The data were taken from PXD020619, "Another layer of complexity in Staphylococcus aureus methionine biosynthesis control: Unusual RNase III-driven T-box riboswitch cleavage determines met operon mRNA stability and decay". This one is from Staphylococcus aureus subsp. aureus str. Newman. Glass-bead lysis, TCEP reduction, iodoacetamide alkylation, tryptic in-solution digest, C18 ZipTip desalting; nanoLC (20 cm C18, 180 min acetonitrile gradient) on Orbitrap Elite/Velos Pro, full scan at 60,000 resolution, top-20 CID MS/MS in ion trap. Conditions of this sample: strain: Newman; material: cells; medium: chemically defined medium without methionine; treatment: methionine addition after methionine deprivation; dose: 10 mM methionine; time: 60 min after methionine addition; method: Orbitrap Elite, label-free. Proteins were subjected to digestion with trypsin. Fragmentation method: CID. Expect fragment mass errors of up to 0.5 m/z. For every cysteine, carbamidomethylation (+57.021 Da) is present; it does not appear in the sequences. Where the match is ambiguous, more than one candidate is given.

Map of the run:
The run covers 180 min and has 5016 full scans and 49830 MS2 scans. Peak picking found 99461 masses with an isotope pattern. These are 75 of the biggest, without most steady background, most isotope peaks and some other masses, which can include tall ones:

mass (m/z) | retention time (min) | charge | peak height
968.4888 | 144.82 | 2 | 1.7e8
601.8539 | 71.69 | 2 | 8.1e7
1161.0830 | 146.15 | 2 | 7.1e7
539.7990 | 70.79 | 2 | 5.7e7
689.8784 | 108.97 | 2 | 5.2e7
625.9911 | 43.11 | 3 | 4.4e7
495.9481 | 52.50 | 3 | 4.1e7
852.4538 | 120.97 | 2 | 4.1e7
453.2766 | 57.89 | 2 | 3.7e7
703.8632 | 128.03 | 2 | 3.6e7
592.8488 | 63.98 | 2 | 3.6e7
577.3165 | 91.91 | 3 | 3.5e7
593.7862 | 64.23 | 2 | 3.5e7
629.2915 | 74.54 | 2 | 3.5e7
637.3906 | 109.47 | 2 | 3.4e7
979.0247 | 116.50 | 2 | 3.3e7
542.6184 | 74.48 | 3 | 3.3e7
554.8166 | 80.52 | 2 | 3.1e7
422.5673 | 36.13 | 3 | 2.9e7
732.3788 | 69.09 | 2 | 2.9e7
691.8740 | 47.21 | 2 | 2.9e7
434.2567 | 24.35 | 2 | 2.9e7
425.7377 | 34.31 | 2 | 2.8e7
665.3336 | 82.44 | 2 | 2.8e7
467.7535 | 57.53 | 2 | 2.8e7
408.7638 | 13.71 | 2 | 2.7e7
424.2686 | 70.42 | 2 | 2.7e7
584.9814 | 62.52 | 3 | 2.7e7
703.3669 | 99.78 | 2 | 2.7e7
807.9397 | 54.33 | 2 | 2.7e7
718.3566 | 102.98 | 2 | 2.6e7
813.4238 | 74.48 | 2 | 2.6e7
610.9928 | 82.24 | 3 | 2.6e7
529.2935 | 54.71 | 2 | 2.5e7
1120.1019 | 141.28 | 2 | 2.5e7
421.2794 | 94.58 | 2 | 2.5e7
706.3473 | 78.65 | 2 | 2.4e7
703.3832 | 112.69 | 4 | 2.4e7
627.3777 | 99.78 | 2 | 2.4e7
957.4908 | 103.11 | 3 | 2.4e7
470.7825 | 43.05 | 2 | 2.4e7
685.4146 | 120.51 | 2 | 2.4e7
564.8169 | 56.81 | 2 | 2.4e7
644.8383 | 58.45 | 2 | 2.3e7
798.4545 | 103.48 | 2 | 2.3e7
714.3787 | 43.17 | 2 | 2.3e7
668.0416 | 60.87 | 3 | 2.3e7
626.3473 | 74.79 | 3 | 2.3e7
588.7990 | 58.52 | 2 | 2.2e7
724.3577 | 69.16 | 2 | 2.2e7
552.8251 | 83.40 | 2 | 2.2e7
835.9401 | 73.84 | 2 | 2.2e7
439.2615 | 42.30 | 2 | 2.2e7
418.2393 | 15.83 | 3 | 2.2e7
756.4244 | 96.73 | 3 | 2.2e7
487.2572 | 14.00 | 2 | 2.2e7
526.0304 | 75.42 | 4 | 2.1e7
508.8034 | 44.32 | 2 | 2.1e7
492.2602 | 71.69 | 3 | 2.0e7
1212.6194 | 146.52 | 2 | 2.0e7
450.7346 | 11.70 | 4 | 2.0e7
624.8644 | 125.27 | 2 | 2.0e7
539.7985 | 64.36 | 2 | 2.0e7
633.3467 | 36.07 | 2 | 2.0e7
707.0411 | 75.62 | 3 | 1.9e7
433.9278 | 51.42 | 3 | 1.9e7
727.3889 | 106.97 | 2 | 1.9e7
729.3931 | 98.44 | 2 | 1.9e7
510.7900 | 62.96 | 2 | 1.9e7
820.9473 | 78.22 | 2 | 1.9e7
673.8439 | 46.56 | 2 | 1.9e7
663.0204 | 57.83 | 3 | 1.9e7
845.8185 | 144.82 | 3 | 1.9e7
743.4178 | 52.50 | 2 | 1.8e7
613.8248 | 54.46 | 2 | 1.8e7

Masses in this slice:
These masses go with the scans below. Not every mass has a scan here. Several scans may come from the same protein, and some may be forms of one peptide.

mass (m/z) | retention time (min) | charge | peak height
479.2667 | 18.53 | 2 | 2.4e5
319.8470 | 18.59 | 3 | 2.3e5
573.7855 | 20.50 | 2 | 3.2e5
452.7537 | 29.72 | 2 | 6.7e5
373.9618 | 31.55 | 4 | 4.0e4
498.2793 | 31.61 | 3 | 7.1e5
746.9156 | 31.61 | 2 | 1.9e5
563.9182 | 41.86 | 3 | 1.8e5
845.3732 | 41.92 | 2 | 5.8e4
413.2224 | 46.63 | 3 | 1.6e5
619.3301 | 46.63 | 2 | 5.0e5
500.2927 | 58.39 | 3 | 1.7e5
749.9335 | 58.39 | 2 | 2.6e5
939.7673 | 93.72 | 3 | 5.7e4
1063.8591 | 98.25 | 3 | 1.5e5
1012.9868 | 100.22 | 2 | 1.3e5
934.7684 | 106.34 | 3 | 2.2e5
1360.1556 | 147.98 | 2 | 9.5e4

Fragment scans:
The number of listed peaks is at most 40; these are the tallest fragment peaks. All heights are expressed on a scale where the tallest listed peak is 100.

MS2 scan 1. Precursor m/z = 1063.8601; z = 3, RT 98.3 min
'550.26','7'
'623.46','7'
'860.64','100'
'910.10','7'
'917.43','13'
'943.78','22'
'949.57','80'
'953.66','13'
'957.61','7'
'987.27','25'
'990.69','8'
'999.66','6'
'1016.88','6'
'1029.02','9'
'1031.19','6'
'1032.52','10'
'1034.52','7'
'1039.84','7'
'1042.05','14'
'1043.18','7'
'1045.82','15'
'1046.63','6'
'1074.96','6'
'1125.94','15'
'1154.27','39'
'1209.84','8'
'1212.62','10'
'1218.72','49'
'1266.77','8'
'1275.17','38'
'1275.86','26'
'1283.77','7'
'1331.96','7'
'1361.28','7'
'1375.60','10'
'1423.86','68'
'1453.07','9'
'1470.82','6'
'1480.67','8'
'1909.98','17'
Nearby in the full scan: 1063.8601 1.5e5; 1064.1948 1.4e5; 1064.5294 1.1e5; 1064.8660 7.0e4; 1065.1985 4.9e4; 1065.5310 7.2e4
Assignments: y15²⁺ = 860.64, y16²⁺ +V = 910.10, y17²⁺ +S = 953.66, y19²⁺ +NE = 1074.96, y20²⁺ +T = 1125.94, y21²⁺ +G = 1154.27, y22²⁺ +E = 1218.72, y23²⁺ +I = 1275.17, y24²⁺ +I = 1331.96, y25²⁺ +S = 1375.60, y25³⁺ = 917.43, y26²⁺ +P = 1423.86, y26³⁺ = 949.57, y27²⁺ +L = 1480.67, y27³⁺ = 987.27, b14 = 1470.82, b6-H2O = 623.46, b12-H2O or y23-NH3²⁺ = 1266.77
Match: ETLPSIIEGTNESVPQDDTQATFASNIRR (confidence 0.90)

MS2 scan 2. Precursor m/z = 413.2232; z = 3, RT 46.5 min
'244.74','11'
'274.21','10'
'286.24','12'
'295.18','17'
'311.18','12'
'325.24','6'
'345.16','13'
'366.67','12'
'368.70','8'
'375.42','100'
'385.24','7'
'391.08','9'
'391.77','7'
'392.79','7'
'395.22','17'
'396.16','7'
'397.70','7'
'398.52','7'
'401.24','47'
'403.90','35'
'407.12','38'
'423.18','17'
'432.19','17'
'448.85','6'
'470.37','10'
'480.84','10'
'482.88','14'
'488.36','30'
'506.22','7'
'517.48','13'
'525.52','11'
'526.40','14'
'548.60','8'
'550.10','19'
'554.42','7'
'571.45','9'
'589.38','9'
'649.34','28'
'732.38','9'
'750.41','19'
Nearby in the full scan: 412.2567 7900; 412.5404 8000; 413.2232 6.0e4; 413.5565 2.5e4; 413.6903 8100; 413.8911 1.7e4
Assignments: y2 +VR = 274.21, y3 +T = 375.42, y4 +L = 488.36, y4²⁺ = 244.74, y5 +T = 589.38, y5²⁺ = 295.18, y9²⁺ = 526.40, b6 = 649.34, b6²⁺ = 325.24, b7 +T = 750.41, b8²⁺ +L = 432.19, b9²⁺ +T = 482.88, y4-H2O = 470.37, y5-H2O²⁺ = 286.24, y8-H2O²⁺ = 448.85, y9-H2O²⁺ = 517.48, b7-H2O = 732.38, b7-H2O²⁺ = 366.67, precursor-H2O³⁺ = 407.12
Match: DAHPEVTLTVR (confidence 0.99)

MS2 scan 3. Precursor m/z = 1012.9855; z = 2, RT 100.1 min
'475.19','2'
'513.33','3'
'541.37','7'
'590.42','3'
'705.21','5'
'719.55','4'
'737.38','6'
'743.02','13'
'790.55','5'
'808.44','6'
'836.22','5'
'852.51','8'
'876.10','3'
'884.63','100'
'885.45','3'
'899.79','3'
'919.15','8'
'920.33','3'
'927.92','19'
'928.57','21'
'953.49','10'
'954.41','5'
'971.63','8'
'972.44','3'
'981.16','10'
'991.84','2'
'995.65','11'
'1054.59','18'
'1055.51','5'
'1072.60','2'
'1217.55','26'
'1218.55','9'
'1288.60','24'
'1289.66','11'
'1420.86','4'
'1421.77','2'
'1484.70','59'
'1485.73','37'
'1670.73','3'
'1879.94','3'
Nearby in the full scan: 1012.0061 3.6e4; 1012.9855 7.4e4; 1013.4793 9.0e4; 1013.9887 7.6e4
Assignments: y4 = 475.19, y5 +D = 590.42, y7 +M[Oxidation]D = 852.51, y8 +T = 953.49, y10 +YT = 1217.55, y11 +A = 1288.60, y13 +PV = 1484.70, y13²⁺ = 743.02, y14 +W = 1670.73, y15²⁺ +P = 884.63, y16²⁺ +S = 927.92, b5 = 541.37, b7 +PV = 737.38, b8 +A = 808.44, b9 +Y = 971.63, b10 +T = 1072.60, y16-H2O²⁺ = 919.15, b7-H2O = 719.55, b8-H2O = 790.55, a5 = 513.33, y9 or b10-H2O = 1054.59, y8 M+1 = 954.41, b9 M+1 = 972.44, y10 M+1 = 1218.55, y11 M+1 = 1289.66, y13 M+1 = 1485.73
Match: GLSPWPVAYTTM[Oxidation]DDTNLK (confidence 0.99)

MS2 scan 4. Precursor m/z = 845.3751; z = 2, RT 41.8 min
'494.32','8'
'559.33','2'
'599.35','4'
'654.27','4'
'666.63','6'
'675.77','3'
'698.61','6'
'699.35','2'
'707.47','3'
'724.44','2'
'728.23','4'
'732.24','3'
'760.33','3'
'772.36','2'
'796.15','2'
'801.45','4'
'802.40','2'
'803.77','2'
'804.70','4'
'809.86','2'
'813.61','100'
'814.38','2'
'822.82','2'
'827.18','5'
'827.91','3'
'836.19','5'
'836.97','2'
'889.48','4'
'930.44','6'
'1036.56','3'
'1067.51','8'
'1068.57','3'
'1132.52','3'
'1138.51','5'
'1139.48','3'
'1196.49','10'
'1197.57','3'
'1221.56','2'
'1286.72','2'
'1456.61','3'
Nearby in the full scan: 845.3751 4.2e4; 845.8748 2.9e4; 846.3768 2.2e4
Assignments: y4 = 494.32, y5 +C = 654.27, y6 +F = 801.45, y7 +E = 930.44, y8 +H = 1067.51, y9 +A = 1138.51, y11²⁺ +QM[Oxidation] = 707.47, b6 = 760.33, b7 +E = 889.48, b8 +F = 1036.56, b9 +C = 1196.49, b11 +PY = 1456.61, y6 M+1 = 802.40, y8 M+1 = 1068.57, y9 M+1 = 1139.48, b9 M+1 = 1197.57
Match: YLQM[Oxidation]AHEFCPYSK (confidence 0.90) / YLQMSHEFCPYSK (confidence 0.05)
The evidence is split between these peptides.

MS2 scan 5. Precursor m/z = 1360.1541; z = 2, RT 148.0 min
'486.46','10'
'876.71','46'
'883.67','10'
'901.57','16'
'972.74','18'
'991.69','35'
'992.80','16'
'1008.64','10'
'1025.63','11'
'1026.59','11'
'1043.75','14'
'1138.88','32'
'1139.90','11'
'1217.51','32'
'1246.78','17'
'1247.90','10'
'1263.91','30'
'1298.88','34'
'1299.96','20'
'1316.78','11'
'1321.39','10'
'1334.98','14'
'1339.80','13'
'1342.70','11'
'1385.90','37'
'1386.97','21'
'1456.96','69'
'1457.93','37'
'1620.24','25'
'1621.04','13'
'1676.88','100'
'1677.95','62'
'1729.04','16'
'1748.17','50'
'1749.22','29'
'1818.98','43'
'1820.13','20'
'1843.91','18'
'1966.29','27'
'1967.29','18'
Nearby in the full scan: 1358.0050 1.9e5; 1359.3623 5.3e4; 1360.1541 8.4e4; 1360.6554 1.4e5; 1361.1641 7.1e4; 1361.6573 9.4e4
Assignments: y4 = 486.46, y8 = 876.71, y9 +N[Deamidated] = 991.69, y10 +F = 1138.88, y11 +C = 1298.88, y12 +S = 1385.90, y13 +A = 1456.96, y14 +Y = 1620.24, y15 +G = 1676.88, y16 +A = 1748.17, y17 +A = 1818.98, y18 +F = 1966.29, y22²⁺ = 1217.51, b8 = 901.57, b9 +A = 972.74, b10 +A = 1043.75, b12 +GY = 1263.91, b13 +A = 1334.98, b16 +SCF = 1729.04, b17 +N[Deamidated] = 1843.91, b8-H2O = 883.67, b10-H2O = 1025.63, b10-NH3 = 1026.59, b12-NH3 = 1246.78, b13-H2O = 1316.78, y9 M+1 = 992.80, y10 M+1 = 1139.90, b12-NH3 M+1 = 1247.90, y11 M+1 = 1299.96, y12 M+1 = 1386.97, y13 M+1 = 1457.93, y15 M+1 = 1677.95, y16 M+1 = 1749.22, y17 M+1 = 1820.13, y18 M+1 = 1967.29
Match: ATNPEQLFAAGYASCFN[Deamidated]GAFDLILK (confidence 0.99)

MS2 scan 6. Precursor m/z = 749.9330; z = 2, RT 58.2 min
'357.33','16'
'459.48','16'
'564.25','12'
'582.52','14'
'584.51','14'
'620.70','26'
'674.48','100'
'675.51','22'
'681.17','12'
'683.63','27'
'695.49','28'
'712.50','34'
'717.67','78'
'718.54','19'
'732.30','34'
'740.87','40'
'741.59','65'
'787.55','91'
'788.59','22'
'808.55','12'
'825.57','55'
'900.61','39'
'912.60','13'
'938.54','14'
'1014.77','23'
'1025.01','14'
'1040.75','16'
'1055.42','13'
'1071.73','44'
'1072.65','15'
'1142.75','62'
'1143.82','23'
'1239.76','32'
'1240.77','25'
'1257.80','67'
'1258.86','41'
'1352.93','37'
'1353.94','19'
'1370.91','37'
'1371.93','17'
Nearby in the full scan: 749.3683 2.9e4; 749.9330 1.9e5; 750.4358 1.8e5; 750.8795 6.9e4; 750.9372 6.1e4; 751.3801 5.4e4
Assignments: y4 = 459.48, y6 +SQ = 674.48, y7 +I = 787.55, y8 +I = 900.61, y9 +N = 1014.77, y10 +G = 1071.73, y11 +A = 1142.75, y12 +D = 1257.80, y13 +L = 1370.91, b3 +KLD = 357.33, b7 = 712.50, b8 +I = 825.57, b9 +S = 912.60, b10 +Q = 1040.75, b12 +QA = 1239.76, b13 +I = 1352.93, b6-NH3 = 582.52, b7-NH3 = 695.49, b8-NH3 = 808.55, b12²⁺ or y12-H2O²⁺ = 620.70, precursor-H2O²⁺ = 740.87, y6 M+1 = 675.51, y7 M+1 = 788.59, y10 M+1 = 1072.65, y11 M+1 = 1143.82, y12 M+1 = 1258.86, b13 M+1 = 1353.94, y13 M+1 = 1371.93
Match: KLDAGNIISQQAIK (confidence 0.99)

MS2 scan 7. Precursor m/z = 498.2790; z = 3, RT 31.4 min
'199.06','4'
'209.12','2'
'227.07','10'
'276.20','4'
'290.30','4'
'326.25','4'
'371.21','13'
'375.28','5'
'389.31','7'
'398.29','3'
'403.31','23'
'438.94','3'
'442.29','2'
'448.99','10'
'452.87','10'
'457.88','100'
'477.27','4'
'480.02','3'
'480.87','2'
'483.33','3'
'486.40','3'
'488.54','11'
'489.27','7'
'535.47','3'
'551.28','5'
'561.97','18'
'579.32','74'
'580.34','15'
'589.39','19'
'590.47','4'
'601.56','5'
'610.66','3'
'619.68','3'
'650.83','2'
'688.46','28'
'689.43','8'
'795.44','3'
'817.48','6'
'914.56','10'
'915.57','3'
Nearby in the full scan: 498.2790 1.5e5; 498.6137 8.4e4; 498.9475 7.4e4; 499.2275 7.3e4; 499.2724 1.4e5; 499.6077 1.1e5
Against scan 2, the neutral mass is about 255.17 Da heavier. Shared peaks include scan 2's y3, y4 and y5. Shifted by that mass, divided by the ion's charge: that scan's b6²⁺ to 452.87 (b8²⁺ here).
Assignments: y3 +TVR = 375.28, y4 +L = 488.54, y5 +T = 589.39, y6 +V = 688.46, y7 +E = 817.48, y8 +P = 914.56, y8²⁺ = 457.88, y10²⁺ +AH = 561.97, b3 +VRD = 371.21, b4 +A = 442.29, b5 +H = 579.32, b5²⁺ = 290.30, b7²⁺ +PE = 403.31, b8²⁺ +V = 452.87, y8-H2O²⁺ = 448.99, b5 M+1 = 580.34, y5 M+1 = 590.47, y6 M+1 = 689.43, y8 M+1 = 915.57
Match: VRDAHPEVTLTVR (confidence 0.99)

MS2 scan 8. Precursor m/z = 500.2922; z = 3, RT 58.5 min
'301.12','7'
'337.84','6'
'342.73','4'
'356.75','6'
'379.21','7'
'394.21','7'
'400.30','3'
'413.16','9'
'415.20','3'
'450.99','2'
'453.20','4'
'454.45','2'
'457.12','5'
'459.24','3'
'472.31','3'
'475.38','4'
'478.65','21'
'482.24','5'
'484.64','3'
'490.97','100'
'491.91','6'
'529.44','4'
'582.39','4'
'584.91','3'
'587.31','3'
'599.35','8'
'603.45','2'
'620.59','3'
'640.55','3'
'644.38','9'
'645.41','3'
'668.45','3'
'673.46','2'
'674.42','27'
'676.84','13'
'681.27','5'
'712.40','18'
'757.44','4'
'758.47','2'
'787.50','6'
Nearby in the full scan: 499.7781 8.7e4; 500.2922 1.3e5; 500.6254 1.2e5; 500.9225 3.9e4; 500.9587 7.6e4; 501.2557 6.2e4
The same neutral mass as scan 6, at another charge and at about the same time. Shared peaks include that scan's b7, y4, y6 and y7.
Assignments: y4 = 459.24, y5 +Q = 587.31, y6 +S = 674.42, y7 +I = 787.50, y8²⁺ +I = 450.99, b6 = 599.35, b7 +I = 712.40, b7²⁺ = 356.75, b8²⁺ +I = 413.16, b11²⁺ +SQQ = 584.91, b13²⁺ or y13-H2O²⁺ = 676.84
Match: KLDAGNIISQQAIK (confidence 0.99)

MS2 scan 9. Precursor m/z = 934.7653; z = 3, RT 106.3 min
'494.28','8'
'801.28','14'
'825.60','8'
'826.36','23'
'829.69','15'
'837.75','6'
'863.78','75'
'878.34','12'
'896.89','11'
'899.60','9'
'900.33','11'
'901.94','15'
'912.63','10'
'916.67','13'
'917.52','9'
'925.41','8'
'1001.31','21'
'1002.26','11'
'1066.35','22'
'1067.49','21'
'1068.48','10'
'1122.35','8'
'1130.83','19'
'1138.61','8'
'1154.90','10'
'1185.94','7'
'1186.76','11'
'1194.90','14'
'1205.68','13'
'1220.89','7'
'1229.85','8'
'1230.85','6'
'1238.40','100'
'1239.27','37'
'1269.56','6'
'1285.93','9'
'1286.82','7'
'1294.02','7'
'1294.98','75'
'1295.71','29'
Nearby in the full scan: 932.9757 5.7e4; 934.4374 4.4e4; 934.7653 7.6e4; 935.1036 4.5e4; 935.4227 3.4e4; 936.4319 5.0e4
Compared with scan 4, the neutral mass is about 1112.54 Da heavier. The peaks in common include scan 4's y4, y6 and y9.
Assignments: y4 = 494.28, y6 +FC = 801.28, y9 +AHE = 1138.61, y10 +M = 1269.56, y13²⁺ +YLQ[Deamidated] = 837.75, y14²⁺ +K = 901.94, y18²⁺ = 1130.83, y20²⁺ +SQ = 1238.40, y20³⁺ = 826.36, y21²⁺ +I = 1294.98, y21³⁺ = 863.78, y22³⁺ +V = 896.89, b19²⁺ = 1154.90, y19-H2O²⁺ = 1185.94
Match: NVISQEEAEKYLQ[Deamidated]MAHEFCPYSK (confidence 0.90)

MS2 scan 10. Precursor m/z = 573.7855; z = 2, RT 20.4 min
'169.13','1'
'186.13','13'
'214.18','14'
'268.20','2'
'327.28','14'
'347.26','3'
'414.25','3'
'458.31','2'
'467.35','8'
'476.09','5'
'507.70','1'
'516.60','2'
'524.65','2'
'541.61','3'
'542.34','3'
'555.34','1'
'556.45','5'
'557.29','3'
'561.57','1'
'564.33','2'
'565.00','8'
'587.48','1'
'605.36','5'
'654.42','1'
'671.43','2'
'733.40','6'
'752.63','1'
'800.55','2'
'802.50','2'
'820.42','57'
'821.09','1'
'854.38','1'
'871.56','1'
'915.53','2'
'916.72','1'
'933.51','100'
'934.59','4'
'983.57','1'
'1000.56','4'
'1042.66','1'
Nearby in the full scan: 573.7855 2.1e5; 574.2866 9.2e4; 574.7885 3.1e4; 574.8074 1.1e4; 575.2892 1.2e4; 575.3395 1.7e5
Assignments: y3 +AEK = 347.26, y5 +EE = 605.36, y6 +Q = 733.40, y7 +S = 820.42, y8 +I = 933.51, y8²⁺ = 467.35, b2 +NV = 214.18, b3 +I = 327.28, b4 +S = 414.25, b5 +Q = 542.34, b6 +E = 671.43, b7 +E = 800.55, b9 +AE = 1000.56, y8-H2O = 915.53, a2 = 186.13, precursor-H2O²⁺ = 565.00, y8-H2O M+1 = 916.72, y8 M+1 = 934.59
Match: NVISQEEAEK (confidence 0.99)

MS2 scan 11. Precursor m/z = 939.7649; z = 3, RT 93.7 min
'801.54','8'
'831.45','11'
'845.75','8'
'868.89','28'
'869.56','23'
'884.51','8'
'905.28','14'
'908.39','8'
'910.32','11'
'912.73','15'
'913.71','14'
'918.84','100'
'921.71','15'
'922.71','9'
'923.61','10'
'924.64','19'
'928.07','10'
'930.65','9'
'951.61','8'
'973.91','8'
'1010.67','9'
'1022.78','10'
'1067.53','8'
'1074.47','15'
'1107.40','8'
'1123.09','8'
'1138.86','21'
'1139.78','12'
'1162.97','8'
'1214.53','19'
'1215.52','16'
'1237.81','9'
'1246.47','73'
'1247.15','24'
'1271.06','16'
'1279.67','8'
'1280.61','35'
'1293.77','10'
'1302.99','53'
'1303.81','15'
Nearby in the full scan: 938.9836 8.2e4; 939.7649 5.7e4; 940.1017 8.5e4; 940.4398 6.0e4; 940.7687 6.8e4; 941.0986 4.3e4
Assignments: y6 = 801.54, y8 +HE = 1067.53, y13²⁺ = 845.75, y15²⁺ +EK = 973.91, y20²⁺ = 1246.47, y21²⁺ +I = 1302.99
Match: NVISQEEAEKYLQM[Oxidation]AHEFCPYSK (confidence 0.40) / anything else (confidence 0.60)

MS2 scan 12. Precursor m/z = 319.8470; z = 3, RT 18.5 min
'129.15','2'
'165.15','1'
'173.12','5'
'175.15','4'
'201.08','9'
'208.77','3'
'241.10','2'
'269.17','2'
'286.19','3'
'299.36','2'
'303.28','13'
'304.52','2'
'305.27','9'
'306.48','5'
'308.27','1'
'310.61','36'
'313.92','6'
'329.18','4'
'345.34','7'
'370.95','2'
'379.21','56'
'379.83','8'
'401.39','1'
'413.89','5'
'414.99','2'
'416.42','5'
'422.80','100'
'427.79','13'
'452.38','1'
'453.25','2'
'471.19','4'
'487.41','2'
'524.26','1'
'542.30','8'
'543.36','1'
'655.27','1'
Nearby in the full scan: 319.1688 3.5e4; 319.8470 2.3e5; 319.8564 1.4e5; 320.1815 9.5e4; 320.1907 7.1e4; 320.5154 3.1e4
Assignments: y1 +R = 175.15, y3 +PG = 329.18, y5²⁺ +NK = 286.19, y6²⁺ +W = 379.21, y7²⁺ +S = 422.80, b2 +IS = 201.08, a2 = 173.12, precursor-H2O³⁺ = 313.92
Match: ISWNKPGR (confidence 0.98)

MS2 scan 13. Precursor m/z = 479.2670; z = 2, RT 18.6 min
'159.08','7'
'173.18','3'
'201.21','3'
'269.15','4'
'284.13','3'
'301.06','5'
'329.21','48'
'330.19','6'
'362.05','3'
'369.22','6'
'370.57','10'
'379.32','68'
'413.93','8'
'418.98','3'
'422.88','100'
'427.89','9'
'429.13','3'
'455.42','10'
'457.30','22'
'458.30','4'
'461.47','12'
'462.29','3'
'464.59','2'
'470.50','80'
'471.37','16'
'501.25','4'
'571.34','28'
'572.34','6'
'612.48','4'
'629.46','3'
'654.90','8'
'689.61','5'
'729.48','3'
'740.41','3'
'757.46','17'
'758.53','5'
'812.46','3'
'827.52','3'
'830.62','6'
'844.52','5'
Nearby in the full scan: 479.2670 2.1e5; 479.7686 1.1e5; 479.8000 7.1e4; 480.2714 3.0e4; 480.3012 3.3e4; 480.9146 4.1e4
Same neutral mass as scan 12, in a different charge state and at about the same time. Shared peaks include scan 12's b2, y3, y6²⁺ and y7²⁺.
Assignments: y3 +PGR = 329.21, y4 +K = 457.30, y5 +N = 571.34, y6 +W = 757.46, y6²⁺ = 379.32, y7 +S = 844.52, y7²⁺ = 422.88, b2 +IS = 201.21, b4 +WN = 501.25, b5 +K = 629.46, y6-NH3 = 740.41, y7-NH3 = 827.52, y7-H2O²⁺ = 413.93, b3-H2O = 369.22, a2 = 173.18, precursor-H2O²⁺ = 470.50, Imm-W = 159.08, y4 M+1 = 458.30, y5 M+1 = 572.34, y6 M+1 = 758.53
Match: ISWNKPGR (confidence 0.99)

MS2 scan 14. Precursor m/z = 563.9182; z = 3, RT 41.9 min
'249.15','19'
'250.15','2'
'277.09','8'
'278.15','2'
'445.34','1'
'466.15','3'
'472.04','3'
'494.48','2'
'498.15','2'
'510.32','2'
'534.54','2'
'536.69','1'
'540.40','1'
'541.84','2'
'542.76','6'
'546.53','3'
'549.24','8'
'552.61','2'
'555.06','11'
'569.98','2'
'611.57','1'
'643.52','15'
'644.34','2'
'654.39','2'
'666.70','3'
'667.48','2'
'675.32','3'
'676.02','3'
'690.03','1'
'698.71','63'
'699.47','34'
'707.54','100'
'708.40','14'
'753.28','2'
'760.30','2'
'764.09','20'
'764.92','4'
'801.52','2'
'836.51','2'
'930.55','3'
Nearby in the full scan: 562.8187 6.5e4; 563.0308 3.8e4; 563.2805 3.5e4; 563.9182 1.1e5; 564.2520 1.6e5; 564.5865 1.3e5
The same neutral mass as scan 4, in a different charge state and at about the same time. Recurring here: that scan's b6, y4, y6, y7 and y11²⁺.
Assignments: y4 = 494.48, y6 +FC = 801.52, y7 +E = 930.55, y10²⁺ +M[Oxidation]AH = 643.52, y11²⁺ +Q = 707.54, y11³⁺ = 472.04, y12²⁺ +L = 764.09, b6 = 760.30, y11-H2O²⁺ = 698.71, a2 = 249.15, b2 or b4²⁺ = 277.09
Match: YLQM[Oxidation]AHEFCPYSK (confidence 0.55) / YLQMSHEFCPYSK (confidence 0.40)
The evidence is split between these peptides.

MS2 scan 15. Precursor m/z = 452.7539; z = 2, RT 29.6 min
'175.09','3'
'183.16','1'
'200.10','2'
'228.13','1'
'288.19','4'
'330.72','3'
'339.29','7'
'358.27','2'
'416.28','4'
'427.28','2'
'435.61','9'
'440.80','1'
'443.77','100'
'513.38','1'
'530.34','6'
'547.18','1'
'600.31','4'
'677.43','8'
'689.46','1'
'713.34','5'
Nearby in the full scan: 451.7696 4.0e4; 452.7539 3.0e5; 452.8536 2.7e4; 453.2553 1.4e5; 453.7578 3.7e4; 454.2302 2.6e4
Assignments: y1 +R = 175.09, y2 +I = 288.19, y3 +Q = 416.28, y4 +N = 530.34, y5 +F = 677.43, y5²⁺ = 339.29, b2 +QV = 228.13, b5-NH3 = 600.31, b6-NH3 = 713.34, a2 = 200.10, precursor-H2O²⁺ = 443.77
Match: QVFNQIR (confidence 0.95)

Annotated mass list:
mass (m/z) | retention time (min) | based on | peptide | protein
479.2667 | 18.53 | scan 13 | ISWNKPGR | fmt
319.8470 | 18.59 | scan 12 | ISWNKPGR | fmt
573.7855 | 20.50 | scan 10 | NVISQEEAEK | SAV0828
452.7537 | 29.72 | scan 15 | QVFNQIR | fmt
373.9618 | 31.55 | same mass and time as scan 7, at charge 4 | VRDAHPEVTLTVR | SAV0828
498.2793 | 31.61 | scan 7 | VRDAHPEVTLTVR | SAV0828
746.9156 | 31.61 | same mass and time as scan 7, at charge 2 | VRDAHPEVTLTVR | SAV0828
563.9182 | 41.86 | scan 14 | YLQM[Oxidation]AHEFCPYSK (uncertain) | SAV0828, if the peptide is right
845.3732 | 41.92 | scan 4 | YLQM[Oxidation]AHEFCPYSK | SAV0828
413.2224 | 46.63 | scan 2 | DAHPEVTLTVR | SAV0828
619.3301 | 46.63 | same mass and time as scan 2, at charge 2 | DAHPEVTLTVR | SAV0828
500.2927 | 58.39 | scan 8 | KLDAGNIISQQAIK | fmt
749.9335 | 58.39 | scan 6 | KLDAGNIISQQAIK | fmt
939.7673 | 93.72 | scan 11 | NVISQEEAEKYLQM[Oxidation]AHEFCPYSK (only a guess) | SAV0828, if the peptide is right
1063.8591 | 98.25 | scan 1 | ETLPSIIEGTNESVPQDDTQATFASNIRR | fmt
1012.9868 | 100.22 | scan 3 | GLSPWPVAYTTM[Oxidation]DDTNLK | fmt
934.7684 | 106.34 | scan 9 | NVISQEEAEKYLQ[Deamidated]MAHEFCPYSK | SAV0828
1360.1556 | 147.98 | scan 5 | ATNPEQLFAAGYASCFN[Deamidated]GAFDLILK | SAV0828

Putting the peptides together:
- Scans 1, 3, 6, 8, 12, 13 and 15: 5 peptides of Methionyl-tRNA formyltransferase (fmt, A6QGB6). These scans cover residues 141-154, 178-206 and 211-243 of its 311 residues.
- Scans 2, 4, 5, 7, 9 and 10: 6 peptides of Organic hydroperoxide resistance protein-like (SAV0828, Q99VH8). These scans cover residues 40-64, 68-80 and 102-124 of its 140 residues. Scans 11 and 14 may belong here too.